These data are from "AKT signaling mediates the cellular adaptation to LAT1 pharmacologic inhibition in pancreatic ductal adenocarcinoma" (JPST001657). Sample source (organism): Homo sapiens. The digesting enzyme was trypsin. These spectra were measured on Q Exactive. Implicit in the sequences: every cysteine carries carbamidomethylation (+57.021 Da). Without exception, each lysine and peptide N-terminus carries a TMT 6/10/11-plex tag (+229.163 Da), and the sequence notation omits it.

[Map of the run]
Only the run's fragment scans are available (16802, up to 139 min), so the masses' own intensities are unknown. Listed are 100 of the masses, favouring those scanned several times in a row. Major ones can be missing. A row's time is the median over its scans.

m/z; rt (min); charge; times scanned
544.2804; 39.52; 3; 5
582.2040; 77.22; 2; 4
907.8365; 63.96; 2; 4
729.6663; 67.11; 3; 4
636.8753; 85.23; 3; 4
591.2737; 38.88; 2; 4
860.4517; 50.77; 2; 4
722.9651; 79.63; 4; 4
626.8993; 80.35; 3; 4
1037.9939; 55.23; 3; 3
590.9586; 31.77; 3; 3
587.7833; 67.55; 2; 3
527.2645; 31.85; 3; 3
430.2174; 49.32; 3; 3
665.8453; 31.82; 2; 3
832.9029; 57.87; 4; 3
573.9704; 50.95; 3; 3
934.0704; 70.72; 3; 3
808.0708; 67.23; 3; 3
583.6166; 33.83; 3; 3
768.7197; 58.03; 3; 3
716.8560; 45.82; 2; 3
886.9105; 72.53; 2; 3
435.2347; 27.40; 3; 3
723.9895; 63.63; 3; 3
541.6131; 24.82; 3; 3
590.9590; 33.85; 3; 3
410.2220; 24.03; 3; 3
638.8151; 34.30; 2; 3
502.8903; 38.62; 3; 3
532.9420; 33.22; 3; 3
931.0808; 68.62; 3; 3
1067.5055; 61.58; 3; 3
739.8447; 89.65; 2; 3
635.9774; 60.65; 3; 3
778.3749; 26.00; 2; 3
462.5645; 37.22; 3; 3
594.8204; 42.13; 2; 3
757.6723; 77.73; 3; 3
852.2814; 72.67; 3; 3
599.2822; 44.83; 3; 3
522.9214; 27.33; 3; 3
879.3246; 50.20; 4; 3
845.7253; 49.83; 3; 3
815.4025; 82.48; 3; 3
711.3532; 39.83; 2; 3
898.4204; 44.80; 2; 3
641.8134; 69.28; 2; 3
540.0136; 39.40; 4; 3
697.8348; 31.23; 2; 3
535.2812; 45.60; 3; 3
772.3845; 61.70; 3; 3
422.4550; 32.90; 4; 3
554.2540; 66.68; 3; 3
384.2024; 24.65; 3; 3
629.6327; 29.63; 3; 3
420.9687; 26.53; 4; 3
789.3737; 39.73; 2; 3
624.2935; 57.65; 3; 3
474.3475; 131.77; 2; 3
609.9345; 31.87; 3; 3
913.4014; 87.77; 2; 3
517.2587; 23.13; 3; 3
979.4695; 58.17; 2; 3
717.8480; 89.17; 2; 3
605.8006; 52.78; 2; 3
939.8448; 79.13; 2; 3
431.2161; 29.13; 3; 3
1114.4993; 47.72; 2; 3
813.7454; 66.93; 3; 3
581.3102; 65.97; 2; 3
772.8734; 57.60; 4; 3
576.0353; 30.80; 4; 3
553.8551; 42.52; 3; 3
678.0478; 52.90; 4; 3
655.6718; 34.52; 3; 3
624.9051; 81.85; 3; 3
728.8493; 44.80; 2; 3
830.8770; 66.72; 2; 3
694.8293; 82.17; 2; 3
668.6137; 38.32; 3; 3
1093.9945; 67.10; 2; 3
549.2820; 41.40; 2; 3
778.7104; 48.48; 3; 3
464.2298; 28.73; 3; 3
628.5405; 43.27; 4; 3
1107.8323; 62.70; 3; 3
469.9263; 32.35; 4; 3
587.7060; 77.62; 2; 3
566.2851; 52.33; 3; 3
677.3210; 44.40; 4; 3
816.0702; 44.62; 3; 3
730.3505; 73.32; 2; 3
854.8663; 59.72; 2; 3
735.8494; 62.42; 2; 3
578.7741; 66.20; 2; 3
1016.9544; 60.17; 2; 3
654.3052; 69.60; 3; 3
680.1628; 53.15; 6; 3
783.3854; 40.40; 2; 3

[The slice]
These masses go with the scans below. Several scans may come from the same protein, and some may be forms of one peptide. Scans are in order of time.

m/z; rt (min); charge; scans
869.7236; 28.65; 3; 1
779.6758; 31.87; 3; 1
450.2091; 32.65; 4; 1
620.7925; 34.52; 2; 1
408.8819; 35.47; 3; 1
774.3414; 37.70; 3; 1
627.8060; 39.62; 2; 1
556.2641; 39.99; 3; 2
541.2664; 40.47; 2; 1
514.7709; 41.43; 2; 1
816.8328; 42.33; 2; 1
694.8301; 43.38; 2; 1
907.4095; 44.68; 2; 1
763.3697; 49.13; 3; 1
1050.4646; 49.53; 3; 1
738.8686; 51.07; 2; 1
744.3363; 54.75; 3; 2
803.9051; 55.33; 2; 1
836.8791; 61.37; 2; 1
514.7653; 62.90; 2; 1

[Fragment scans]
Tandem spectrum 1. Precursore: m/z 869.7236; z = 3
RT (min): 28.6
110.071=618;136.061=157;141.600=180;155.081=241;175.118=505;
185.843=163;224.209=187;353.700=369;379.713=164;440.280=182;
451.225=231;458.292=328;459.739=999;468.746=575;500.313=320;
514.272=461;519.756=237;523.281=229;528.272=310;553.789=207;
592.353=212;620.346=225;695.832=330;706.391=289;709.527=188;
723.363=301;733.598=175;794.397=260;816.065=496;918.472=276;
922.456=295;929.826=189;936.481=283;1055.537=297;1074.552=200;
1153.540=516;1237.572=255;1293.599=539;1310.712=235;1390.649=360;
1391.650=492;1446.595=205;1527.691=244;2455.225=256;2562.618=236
Leading candidate: NRHS[+79.9663]PDHPGM[+15.9949]GSSQASSSSSLR
Reliability: fairly confident, 90%
Also possible: -
Peak identities: imm(H) 110.071, y1 175.118, b4-H3PO4++ 353.700, b6-H3PO4++ 459.739, b2 500.313, b7-H3PO4++ 528.272, b3-NH3 620.346, b4-H3PO4 706.391, y7 723.363, y8 794.397, b6-H3PO4 918.472, y9 922.456, b7-H3PO4 1055.537, y12 1153.540, y14-CH4SO 1293.599, y15-CH4SO 1390.649, y15-CH4SO isotope 1391.650

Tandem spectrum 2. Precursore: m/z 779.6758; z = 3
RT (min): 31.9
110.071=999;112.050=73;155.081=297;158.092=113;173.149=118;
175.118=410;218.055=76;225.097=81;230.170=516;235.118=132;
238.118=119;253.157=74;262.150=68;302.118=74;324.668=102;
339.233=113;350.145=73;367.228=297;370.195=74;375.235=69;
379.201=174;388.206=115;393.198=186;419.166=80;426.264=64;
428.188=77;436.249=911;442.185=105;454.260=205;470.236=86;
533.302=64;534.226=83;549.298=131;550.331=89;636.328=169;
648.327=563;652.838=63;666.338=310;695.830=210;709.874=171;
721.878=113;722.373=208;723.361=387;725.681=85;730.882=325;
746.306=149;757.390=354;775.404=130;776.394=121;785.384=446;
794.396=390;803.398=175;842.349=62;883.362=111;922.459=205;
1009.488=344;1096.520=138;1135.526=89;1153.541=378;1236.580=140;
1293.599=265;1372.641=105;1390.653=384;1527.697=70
Against scan 1, the neutral mass is about 270.14 Da lighter. Recurring here: scan 1's y1, y7, y8, y9 and y12.
Leading candidate: HS[+79.9663]PDHPGM[+15.9949]GSSQASSSSSLR
Reliability: confident, 99%
Also possible: -
Peak identities: imm(H) 110.071, internal PG 155.081, y1-NH3 158.092, y1 175.118, cleaved tag 230.170, internal HP 235.118, internal PGM[+15.9949] 302.118, b4-H3PO4++ 324.668, a1 339.233, internal PDH 350.145, b1 367.228, y3 375.235, b5-H3PO4++ 393.198, b2-H3PO4 436.249, b5++ 442.185, b7-H3PO4++ 470.236, b3-H3PO4 533.302, b2 534.226, y5 549.298, y6 636.328, b4-H3PO4 648.327, y7 723.361, b4 746.306, y8-H2O 776.394, b5-H3PO4 785.384, y8 794.396, b5 883.362, y9 922.459, y10 1009.488, y11 1096.520, y12-H2O 1135.526, y12 1153.541, y13-CH4SO 1236.580, y14-CH4SO 1293.599, y15-CH4SO 1390.653

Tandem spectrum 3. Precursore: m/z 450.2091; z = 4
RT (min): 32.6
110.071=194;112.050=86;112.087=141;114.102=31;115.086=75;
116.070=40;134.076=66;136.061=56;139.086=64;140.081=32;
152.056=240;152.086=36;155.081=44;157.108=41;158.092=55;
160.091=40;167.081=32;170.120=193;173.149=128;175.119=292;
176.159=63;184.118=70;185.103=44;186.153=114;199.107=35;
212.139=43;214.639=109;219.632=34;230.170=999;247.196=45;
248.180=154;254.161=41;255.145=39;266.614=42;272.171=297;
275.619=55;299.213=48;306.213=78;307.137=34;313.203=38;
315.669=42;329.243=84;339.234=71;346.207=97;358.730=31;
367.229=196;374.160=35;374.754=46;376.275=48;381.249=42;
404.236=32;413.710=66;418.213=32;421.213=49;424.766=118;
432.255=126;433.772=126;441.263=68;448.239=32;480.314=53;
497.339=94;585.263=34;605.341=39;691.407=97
Leading candidate: no reliable match

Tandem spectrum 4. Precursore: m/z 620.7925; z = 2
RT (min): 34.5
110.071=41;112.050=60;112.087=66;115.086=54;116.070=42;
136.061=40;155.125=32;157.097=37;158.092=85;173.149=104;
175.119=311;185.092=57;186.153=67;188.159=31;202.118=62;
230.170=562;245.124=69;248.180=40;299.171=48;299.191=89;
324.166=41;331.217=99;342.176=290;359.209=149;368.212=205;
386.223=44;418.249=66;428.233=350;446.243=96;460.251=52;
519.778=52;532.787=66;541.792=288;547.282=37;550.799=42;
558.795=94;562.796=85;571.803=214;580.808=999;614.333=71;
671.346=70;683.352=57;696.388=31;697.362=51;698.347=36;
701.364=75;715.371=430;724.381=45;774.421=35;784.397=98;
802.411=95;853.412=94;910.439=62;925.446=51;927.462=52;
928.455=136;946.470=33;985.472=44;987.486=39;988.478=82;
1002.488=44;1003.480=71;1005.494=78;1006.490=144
Leading candidate: ES[+79.9663]TENVPR
Reliability: tentative, 50%
Also possible: EST[+79.9663]ENVPR, doubtful, 15%; something unlisted, doubtful, 35%
Peak identities under the best match: imm(R-NH3) 112.087, y1-NH3 158.092, y1 175.119, cleaved tag 230.170, a1 331.217, b1 359.209, b2-H3PO4 428.233, parent-H3PO4++ 571.803, y5 614.333, y6-H2O 697.362, y6-NH3 698.347, y6 715.371, y7-H3PO4 784.397

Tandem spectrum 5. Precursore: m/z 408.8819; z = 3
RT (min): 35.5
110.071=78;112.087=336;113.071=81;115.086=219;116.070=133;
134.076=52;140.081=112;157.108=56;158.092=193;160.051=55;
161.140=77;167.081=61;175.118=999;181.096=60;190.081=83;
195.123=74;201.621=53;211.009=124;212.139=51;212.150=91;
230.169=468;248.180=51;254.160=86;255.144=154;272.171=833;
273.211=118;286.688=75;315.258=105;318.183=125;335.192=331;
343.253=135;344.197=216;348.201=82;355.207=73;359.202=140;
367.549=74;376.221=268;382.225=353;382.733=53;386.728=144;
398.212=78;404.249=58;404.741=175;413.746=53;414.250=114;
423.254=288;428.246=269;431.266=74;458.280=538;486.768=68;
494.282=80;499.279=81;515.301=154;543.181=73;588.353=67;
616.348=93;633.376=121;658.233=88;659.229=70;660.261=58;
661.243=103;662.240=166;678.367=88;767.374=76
Leading candidate: IDGTRT[+79.9663]PR
Reliability: confident, 99%
Also possible: -
Peak identities: imm(R-NH3) 112.087, y1-H2O 157.108, y1-NH3 158.092, y1 175.118, cleaved tag 230.169, y2-H2O 254.160, y2-NH3 255.144, y2 272.171, a1 315.258, y6-H3PO4++ 335.192, b1 343.253, y3-H3PO4 355.207, parent-H3PO4+++ 376.221, b5++ 386.728, b6-H3PO4++ 428.246, b2 458.280, b3 515.301, a4 588.353, b4 616.348

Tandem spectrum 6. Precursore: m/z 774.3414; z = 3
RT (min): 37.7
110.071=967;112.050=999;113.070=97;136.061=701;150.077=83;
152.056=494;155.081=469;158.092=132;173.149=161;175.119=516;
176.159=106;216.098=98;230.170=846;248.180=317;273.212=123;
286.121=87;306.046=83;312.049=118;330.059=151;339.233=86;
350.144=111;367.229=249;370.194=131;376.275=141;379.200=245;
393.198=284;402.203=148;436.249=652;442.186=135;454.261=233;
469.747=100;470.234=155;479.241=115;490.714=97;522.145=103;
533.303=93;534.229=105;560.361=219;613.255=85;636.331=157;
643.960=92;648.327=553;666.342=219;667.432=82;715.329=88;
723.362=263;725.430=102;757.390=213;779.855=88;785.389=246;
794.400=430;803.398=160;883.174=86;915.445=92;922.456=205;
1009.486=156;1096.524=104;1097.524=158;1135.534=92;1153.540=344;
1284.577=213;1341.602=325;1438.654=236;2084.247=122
Compared with scan 2, this peptide measures about 16.00 Da lighter. Recurring here: that scan's y1, y6, y7, y8, y9, y10, y11 and y12.
Leading candidate: HS[+79.9663]PDHPGMGSSQASSSSSLR
Reliability: confident, 99%
Also possible: -
Peak identities: imm(H) 110.071, internal PG 155.081, y1-NH3 158.092, y1 175.119, internal SQ 216.098, cleaved tag 230.170, internal PGM 286.121, a1 339.233, internal PDH 350.144, b1 367.229, b5-H3PO4++ 393.198, b2-H3PO4 436.249, b5++ 442.186, b7-H3PO4++ 470.234, b6++ 490.714, b3-H3PO4 533.303, b2 534.229, b9++ 613.255, y6 636.331, b4-H3PO4 648.327, b12-H3PO4++ 715.329, y7 723.362, y16-NH3++ 779.855, b5-H3PO4 785.389, y8 794.400, y9 922.456, y10 1009.486, y11 1096.524, y12-H2O 1135.534, y12 1153.540, y13 1284.577, y14 1341.602, y15 1438.654

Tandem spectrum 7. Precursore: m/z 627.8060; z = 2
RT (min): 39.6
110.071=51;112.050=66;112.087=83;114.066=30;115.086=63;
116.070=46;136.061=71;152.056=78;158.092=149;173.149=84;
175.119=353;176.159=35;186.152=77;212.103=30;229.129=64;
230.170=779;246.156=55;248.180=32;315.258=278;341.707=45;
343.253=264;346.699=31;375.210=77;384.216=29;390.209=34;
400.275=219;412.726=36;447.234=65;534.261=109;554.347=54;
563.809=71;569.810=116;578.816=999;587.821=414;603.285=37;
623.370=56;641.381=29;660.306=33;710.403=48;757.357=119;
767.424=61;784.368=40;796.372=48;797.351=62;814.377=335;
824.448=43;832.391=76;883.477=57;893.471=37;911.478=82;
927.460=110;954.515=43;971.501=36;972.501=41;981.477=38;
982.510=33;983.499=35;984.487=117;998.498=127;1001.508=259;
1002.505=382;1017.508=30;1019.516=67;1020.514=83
Leading candidate: LGPGS[+79.9663]SGGSAR
Reliability: leaning, 65%
Also possible: LGPGSS[+79.9663]GGSAR, doubtful, 35%
Peak identities under the best match: imm(R-NH3) 112.087, y1-NH3 158.092, y1 175.119, internal GPG 212.103, y2-NH3 229.129, cleaved tag 230.170, y2 246.156, a1 315.258, b1 343.253, y4 390.209, b2 400.275, y5 447.234, y6 534.261, b4 554.347, parent-H3PO4++ 578.816, y7-H3PO4 603.285, b5-H3PO4 623.370, y8-H3PO4 660.306, b6-H3PO4 710.403, y9-H3PO4 757.357, b7-H3PO4 767.424, y10-H3PO4 814.377, b8-H3PO4 824.448, b9-H3PO4 911.478, b10-H3PO4 982.510

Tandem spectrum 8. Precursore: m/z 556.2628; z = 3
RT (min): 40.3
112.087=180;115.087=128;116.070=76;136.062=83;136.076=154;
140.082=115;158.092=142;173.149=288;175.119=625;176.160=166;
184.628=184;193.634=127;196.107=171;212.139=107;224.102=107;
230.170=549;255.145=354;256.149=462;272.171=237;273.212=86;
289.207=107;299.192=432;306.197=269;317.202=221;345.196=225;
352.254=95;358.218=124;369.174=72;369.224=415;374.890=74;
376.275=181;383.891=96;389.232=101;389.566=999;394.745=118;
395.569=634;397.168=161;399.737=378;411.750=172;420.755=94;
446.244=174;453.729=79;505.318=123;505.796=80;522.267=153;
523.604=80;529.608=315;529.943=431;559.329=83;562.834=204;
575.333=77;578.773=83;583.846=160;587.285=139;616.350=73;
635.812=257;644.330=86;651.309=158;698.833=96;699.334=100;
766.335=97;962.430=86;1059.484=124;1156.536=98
Leading candidate: S[+79.9663]PPPGRDESYPR
Reliability: confident, 99%
Also possible: -
Peak identities: imm(R-NH3) 112.087, imm(Y) 136.076, y1-NH3 158.092, y1 175.119, cleaved tag 230.170, y2-NH3 255.145, y2 272.171, a1 369.174, b1 397.168, y4 522.267, parent-H3PO4+++ 523.604, y10-NH3++ 578.773, y10++ 587.285, y11++ 635.812, y5 651.309, y6 766.335, y8-NH3 962.430, y9-NH3 1059.484, y10-NH3 1156.536

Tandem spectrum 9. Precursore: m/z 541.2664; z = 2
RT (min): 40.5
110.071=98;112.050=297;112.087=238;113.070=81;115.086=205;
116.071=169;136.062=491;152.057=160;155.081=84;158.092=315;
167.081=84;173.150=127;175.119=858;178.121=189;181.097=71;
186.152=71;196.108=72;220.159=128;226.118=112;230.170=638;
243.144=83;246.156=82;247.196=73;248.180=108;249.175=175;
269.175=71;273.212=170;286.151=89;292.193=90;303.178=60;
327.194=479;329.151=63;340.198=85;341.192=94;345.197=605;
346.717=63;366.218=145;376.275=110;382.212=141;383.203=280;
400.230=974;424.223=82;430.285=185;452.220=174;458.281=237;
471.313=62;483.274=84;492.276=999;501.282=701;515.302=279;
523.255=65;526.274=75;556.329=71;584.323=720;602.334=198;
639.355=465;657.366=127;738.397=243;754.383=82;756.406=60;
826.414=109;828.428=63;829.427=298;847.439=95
Leading candidate: DLGS[+79.9663]PGAR
Reliability: confident, 99%
Also possible: -
Peak identities: imm(R-NH3) 112.087, internal PG 155.081, y1-NH3 158.092, y1 175.119, internal PGA 226.118, cleaved tag 230.170, y2 246.156, y3-NH3 286.151, y3 303.178, b1 345.197, y4-NH3 383.203, y4 400.230, a2 430.285, b2 458.281, parent-H3PO4++ 492.276, b3 515.302, y6-H3PO4 526.274, b4-H3PO4 584.323, y7-H3PO4 639.355, b6-H3PO4 738.397

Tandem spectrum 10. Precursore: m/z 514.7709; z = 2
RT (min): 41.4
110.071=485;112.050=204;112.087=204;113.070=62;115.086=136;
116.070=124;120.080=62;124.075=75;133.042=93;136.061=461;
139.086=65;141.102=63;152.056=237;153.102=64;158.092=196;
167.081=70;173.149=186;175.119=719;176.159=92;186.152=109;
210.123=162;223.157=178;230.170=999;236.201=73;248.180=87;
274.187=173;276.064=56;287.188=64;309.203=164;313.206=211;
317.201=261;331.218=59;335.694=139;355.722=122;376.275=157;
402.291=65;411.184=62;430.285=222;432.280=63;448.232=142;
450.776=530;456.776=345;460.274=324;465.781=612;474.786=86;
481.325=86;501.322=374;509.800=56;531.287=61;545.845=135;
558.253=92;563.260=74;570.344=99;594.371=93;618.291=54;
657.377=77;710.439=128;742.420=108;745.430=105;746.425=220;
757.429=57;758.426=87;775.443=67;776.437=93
Leading candidate: SIASS[+79.9663]VR
Reliability: leaning, 65%
Also possible: SIAS[+79.9663]SVR, doubtful, 30%
Peak identities under the best match: imm(R-NH3) 112.087, y1-NH3 158.092, y1 175.119, cleaved tag 230.170, y2 274.187, b1 317.201, a2 402.291, b2 430.285, parent-H3PO4++ 465.781, b3 501.322, b4-H2O 570.344, b5-H3PO4 657.377

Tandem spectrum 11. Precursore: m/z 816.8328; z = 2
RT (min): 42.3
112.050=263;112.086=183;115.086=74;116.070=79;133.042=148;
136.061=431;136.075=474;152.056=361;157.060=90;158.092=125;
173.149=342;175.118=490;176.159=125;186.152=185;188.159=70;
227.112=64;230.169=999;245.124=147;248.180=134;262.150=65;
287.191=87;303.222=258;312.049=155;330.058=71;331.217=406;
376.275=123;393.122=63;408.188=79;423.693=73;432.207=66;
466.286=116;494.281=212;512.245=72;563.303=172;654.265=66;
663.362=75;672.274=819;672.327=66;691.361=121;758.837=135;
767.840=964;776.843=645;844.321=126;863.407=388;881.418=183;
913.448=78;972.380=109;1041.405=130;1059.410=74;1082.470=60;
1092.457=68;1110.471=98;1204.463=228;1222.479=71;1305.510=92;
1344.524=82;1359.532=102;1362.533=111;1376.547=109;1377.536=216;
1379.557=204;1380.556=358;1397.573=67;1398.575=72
Leading candidate: TYS[+79.9663]QGDCSYSR
Reliability: confident, 99%
Also possible: -
Peak identities: imm(R-NH3) 112.086, imm(C(cam)) 133.042, imm(Y) 136.075, y1-NH3 158.092, y1 175.118, cleaved tag 230.169, y2-NH3 245.124, y2 262.150, a1 303.222, b1 331.217, y3-NH3 408.188, a2 466.286, b2 494.281, y4 512.245, b3-H3PO4 563.303, y5-H2O 654.265, y5 672.274, b4-H3PO4 691.361, parent-H3PO4++ 767.840, y7 844.321, b6-H3PO4 863.407, y8 972.380, y9-H3PO4 1041.405, b8-H3PO4 1110.471, y10-H3PO4 1204.463

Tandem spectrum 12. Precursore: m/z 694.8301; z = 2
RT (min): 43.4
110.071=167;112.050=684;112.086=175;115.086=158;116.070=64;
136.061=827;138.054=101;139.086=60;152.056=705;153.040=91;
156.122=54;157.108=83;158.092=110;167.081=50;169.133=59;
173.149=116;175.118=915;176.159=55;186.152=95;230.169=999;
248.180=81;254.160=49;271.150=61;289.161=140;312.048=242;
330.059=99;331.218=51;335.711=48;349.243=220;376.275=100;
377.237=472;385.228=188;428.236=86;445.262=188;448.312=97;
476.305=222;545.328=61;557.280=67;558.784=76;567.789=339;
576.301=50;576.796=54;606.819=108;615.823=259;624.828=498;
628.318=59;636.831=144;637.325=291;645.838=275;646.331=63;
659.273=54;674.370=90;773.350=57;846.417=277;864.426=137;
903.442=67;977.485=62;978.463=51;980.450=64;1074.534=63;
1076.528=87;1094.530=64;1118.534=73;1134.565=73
Leading candidate: no peptide assigned

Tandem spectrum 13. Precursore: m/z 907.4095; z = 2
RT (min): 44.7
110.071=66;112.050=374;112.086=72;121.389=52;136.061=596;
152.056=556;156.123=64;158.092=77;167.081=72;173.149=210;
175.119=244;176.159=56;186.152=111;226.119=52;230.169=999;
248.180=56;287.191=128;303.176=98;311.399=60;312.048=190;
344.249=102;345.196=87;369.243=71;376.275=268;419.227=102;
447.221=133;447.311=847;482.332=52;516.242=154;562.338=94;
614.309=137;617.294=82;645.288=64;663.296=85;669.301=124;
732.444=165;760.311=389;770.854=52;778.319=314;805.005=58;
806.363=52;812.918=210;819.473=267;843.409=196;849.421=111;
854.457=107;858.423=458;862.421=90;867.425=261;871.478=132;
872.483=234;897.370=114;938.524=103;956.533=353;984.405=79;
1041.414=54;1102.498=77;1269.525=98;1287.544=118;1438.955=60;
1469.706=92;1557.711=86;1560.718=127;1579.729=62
Leading candidate: GCS[+79.9663]EDHSGLDAK
Reliability: confident, 99%
Also possible: -
Peak identities: imm(H) 110.071, cleaved tag 230.169, b1 287.191, y1 376.275, a2 419.227, b2 447.221, y2 447.311, b3-H3PO4 516.242, y3 562.338, b4-H3PO4 645.288, y5 732.444, b5-H3PO4 760.311, y6 819.473, parent-H3PO4++ 858.423, b6-H3PO4 897.370, y7-H2O 938.524, y7 956.533, b7-H3PO4 984.405, b8-H3PO4 1041.414, b10-H3PO4 1269.525

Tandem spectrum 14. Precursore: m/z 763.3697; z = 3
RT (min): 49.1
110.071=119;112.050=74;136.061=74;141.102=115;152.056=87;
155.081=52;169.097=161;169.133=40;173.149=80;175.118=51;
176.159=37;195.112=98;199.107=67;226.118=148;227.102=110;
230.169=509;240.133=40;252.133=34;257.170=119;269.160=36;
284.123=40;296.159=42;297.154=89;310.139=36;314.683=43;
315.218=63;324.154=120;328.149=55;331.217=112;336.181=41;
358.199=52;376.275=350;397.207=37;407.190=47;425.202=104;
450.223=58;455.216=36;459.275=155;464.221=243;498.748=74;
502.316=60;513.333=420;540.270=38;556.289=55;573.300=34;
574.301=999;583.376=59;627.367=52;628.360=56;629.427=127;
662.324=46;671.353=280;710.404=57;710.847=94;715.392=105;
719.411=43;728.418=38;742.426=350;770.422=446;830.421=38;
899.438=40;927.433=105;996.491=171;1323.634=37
Leading candidate: TQDPVPPETPS[+79.9663]DSDHK
Reliability: confident, 99%
Also possible: -
Peak identities: imm(H) 110.071, internal PP 195.112, internal TP 199.107, internal PE 227.102, cleaved tag 230.169, y2++ 257.170, internal PET-H2O 310.139, y3++ 314.683, internal PPE 324.154, internal PET 328.149, b1 331.217, y4++ 358.199, y1 376.275, internal PPET 425.202, y6-H3PO4++ 450.223, b2 459.275, y7-H3PO4++ 498.748, y2 513.333, b3-H2O 556.289, b3 574.301, y3 628.360, y10-H3PO4++ 662.324, b4 671.353, y11-H3PO4++ 710.847, y4 715.392, a5 742.426, b5 770.422, y5 830.421, y6-H3PO4 899.438, y7-H3PO4 996.491, y10-H3PO4 1323.634

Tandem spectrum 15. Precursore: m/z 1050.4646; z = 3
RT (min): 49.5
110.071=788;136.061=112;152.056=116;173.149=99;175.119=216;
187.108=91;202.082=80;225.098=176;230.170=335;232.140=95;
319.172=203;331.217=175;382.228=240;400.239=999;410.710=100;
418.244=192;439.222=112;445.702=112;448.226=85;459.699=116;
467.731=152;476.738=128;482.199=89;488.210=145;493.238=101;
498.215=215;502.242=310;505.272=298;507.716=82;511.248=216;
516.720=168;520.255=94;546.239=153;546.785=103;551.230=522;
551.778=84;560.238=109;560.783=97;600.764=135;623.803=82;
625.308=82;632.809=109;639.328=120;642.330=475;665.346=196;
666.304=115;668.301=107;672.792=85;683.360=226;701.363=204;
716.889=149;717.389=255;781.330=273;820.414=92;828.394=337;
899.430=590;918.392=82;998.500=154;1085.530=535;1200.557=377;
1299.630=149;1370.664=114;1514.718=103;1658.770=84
Leading candidate: TS[+79.9663]PADHGGSVGSESGGSAVDSVAGEHSVSGR
Reliability: fairly confident, 85%
Also possible: something unlisted, doubtful, 15%
Peak identities: imm(H) 110.071, y1 175.119, internal SV 187.108, internal GGS 202.082, internal HS 225.098, cleaved tag 230.170, y2 232.140, y3 319.172, b1 331.217, b2-H3PO4 400.239, b6-H3PO4++ 410.710, y4 418.244, b7-H3PO4++ 439.222, b6++ 459.699, b8-H3PO4++ 467.731, b7++ 488.210, b2 498.215, y5 505.272, b8-H2O++ 507.716, b9-H3PO4++ 511.248, b8++ 516.720, b9-H2O++ 551.230, b9++ 560.238, b10-H3PO4++ 560.783, b10-H2O++ 600.764, y6-NH3 625.308, b12-H3PO4++ 632.809, y6 642.330, b4 666.304, b12-H2O++ 672.792, b5-H3PO4 683.360, b5 781.330, b6-H3PO4 820.414, y8 828.394, y9 899.430, b6 918.392, y10 998.500, y11 1085.530, y12 1200.557, y13 1299.630, y14 1370.664, y16 1514.718, y18 1658.770

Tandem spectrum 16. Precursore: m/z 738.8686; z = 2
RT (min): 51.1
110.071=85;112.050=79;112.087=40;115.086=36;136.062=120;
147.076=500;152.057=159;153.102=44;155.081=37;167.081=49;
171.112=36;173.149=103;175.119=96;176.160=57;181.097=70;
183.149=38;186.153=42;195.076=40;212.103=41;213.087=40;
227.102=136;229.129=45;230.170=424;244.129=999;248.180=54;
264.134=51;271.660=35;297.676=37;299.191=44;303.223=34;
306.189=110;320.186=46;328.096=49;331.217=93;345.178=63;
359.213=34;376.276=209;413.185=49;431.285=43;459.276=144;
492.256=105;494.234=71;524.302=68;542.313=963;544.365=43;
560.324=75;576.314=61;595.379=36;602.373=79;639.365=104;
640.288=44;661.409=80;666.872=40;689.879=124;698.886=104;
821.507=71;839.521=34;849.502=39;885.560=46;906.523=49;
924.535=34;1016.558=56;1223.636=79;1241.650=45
Leading candidate: TQT[+79.9663]PPLGQTPQ
Reliability: leaning, 80%
Also possible: TQTPPLGQT[+79.9663]PQ, doubtful, 15%
Peak identities under the best match: y1 147.076, internal LG 171.112, y2-NH3 227.102, cleaved tag 230.170, y2 244.129, a1 303.223, b1 331.217, y3 345.178, a2 431.285, b2 459.276, b3-H3PO4 542.313, b4-H3PO4 639.365, b3 640.288, parent-H3PO4++ 689.879, b6-H3PO4 849.502, b7-H3PO4 906.523

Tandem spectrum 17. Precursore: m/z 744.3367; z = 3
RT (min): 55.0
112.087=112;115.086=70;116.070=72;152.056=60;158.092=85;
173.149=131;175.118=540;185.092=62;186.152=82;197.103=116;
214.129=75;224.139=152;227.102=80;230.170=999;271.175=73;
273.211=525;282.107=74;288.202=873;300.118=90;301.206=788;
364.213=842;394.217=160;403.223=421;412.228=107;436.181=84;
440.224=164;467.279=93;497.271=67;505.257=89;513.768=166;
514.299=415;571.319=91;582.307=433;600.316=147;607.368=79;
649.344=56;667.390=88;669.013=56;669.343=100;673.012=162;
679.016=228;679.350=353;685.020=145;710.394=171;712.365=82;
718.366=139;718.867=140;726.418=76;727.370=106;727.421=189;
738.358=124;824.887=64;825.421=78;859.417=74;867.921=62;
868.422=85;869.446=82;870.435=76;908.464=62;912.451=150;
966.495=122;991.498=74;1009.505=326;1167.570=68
Leading candidate: APSDS[+79.9663]S[+79.9663]LGTPSDGRPELR
Reliability: tentative, 55%
Also possible: APS[+79.9663]DSS[+79.9663]LGTPSDGRPELR, doubtful, 35%
Peak identities under the best match: imm(R-NH3) 112.087, y1-NH3 158.092, y1 175.118, internal PS 185.092, internal GR 214.129, internal PE 227.102, cleaved tag 230.170, y2-NH3 271.175, a1 273.211, internal PSD-H2O 282.107, y2 288.202, internal PSD 300.118, b1 301.206, y6++ 364.213, internal GRPE 440.224, b3-H2O 467.279, y4-NH3 497.271, y9-NH3++ 505.257, y9++ 513.768, y4 514.299, b4-H2O 582.307, b4 600.316, y12++ 649.344, b5-H3PO4 669.343, y6-NH3 710.394, y6 727.421, y7-NH3 825.421, y8-NH3 912.451, y9-NH3 1009.505, y11-NH3 1167.570

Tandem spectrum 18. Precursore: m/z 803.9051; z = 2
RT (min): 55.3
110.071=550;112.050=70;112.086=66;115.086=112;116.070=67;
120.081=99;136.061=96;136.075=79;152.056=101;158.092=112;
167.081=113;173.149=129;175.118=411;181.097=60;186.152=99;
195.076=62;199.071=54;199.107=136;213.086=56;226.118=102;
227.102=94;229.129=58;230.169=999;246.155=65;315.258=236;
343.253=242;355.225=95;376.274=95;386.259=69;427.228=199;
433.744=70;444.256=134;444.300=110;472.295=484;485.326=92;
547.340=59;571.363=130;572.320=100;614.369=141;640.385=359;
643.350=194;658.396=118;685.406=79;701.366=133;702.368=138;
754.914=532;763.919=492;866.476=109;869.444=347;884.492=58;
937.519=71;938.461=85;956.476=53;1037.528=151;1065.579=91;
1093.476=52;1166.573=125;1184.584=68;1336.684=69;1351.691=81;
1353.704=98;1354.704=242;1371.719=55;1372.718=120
Leading candidate: LEVS[+79.9663]PEAQPTAR
Reliability: confident, 99%
Also possible: -
Peak identities: imm(R-NH3) 112.086, y1-NH3 158.092, y1 175.118, internal PT-H2O 181.097, internal PT 199.107, internal QP 226.118, internal PE 227.102, y2-NH3 229.129, cleaved tag 230.169, y2 246.155, a1 315.258, b1 343.253, y4-NH3 427.228, y4 444.256, a2 444.300, b2 472.295, b3 571.363, b4-H3PO4 640.385, y6 643.350, parent-H3PO4++ 754.914, b6-H3PO4 866.476, y8 869.444, b7-H3PO4 937.519, y9-H3PO4 938.461, y10-H3PO4 1037.528, b8-H3PO4 1065.579, y11-H3PO4 1166.573

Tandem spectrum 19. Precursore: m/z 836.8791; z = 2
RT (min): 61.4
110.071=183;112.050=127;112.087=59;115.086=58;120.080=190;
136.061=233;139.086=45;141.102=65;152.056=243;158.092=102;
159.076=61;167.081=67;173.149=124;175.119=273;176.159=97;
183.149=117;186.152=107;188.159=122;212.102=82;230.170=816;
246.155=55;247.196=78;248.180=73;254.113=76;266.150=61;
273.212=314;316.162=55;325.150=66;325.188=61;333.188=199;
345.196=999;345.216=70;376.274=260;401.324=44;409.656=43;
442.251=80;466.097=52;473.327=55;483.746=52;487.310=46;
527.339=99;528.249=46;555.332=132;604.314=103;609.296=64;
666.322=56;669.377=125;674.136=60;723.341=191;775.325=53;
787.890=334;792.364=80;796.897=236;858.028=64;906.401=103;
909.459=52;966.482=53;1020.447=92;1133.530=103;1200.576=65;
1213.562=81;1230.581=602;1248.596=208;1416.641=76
Leading candidate: DPLNNS[+79.9663]GGFESAR
Reliability: confident, 99%
Also possible: -
Peak identities: imm(R-NH3) 112.087, imm(F) 120.080, y1-NH3 158.092, internal SA 159.076, y1 175.119, cleaved tag 230.170, y2 246.155, y3-NH3 316.162, y6-NH3++ 325.150, internal PLN 325.188, y3 333.188, b1 345.196, b2 442.251, a3 527.339, b3 555.332, y5 609.296, y6 666.322, b4 669.377, y7 723.341, parent-H3PO4++ 787.890, y8-H3PO4 792.364, y9-H3PO4 906.401, b7-H3PO4 909.459, b8-H3PO4 966.482, y10-H3PO4 1020.447, y11-H3PO4 1133.530, y12-H3PO4 1230.581

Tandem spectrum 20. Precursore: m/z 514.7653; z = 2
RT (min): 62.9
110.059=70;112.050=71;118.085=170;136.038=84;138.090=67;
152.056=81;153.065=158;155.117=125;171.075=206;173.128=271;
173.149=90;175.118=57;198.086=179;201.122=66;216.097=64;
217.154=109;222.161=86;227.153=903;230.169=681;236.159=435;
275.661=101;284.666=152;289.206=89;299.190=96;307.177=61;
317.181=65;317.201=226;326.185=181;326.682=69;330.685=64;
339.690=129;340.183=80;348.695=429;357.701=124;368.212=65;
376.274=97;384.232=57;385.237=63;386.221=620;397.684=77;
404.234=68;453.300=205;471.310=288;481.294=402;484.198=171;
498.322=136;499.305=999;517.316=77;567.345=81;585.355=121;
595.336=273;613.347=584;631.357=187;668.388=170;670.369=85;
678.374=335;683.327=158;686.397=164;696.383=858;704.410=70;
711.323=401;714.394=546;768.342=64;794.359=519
Leading candidate: SS[+79.9663]LNTVV
Reliability: fairly confident, 95%
Also possible: -
Peak identities: y1 118.085, y2 217.154, cleaved tag 230.169, a1 289.206, b1 317.201, b2-H3PO4 386.221, b2 484.198, b3-H3PO4 499.305, b4-H3PO4 613.347, a4 683.327, b4 711.323, b5-H3PO4 714.394, b5-H2O 794.359

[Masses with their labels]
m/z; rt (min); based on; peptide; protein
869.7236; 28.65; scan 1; NRHS[+79.9663]PDHPGM[+15.9949]GSSQASSSSSLR; MED19
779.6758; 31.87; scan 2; HS[+79.9663]PDHPGM[+15.9949]GSSQASSSSSLR; MED19
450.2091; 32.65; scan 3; unknown; -
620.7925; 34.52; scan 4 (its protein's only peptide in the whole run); ES[+79.9663]TENVPR (only a guess); NPY, if the peptide is right (rests on one peptide)
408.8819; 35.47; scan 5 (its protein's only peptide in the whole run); IDGTRT[+79.9663]PR; USF2 (rests on one peptide)
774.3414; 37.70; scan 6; HS[+79.9663]PDHPGMGSSQASSSSSLR; MED19
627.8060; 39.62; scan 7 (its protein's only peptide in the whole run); LGPGS[+79.9663]SGGSAR (site uncertain); TMEM11 (rests on one peptide)
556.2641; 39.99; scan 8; S[+79.9663]PPPGRDESYPR; RPRD2
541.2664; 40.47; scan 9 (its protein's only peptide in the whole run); DLGS[+79.9663]PGAR; SKI (rests on one peptide)
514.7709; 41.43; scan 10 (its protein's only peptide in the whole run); SIASS[+79.9663]VR (site uncertain); KRI1 (rests on one peptide)
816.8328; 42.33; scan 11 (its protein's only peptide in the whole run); TYS[+79.9663]QGDCSYSR; DNAJC30 (rests on one peptide)
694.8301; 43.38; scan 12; unknown; -
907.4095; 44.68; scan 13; GCS[+79.9663]EDHSGLDAK; PRRC2B
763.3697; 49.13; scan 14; TQDPVPPETPS[+79.9663]DSDHK; MED19
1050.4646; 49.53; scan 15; TS[+79.9663]PADHGGSVGSESGGSAVDSVAGEHSVSGR; UBR4
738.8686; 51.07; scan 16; TQT[+79.9663]PPLGQTPQ (site uncertain); EIF4G2
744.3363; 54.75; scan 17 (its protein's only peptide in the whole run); APSDS[+79.9663]S[+79.9663]LGTPSDGRPELR (site uncertain); TRIP10 (rests on one peptide)
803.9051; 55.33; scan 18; LEVS[+79.9663]PEAQPTAR; RAB11FIP1
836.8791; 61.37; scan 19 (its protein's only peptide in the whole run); DPLNNS[+79.9663]GGFESAR; SESN2 (rests on one peptide)
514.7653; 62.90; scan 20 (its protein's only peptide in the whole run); SS[+79.9663]LNTVV; DGCR2 (rests on one peptide)

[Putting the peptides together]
- Scans 1, 2, 6 and 14: 3 peptides of Mediator of RNA polymerase II transcription subunit 19 (MED19, A0JLT2). These scans cover residues 184-199 and 223-244 of its 244 residues.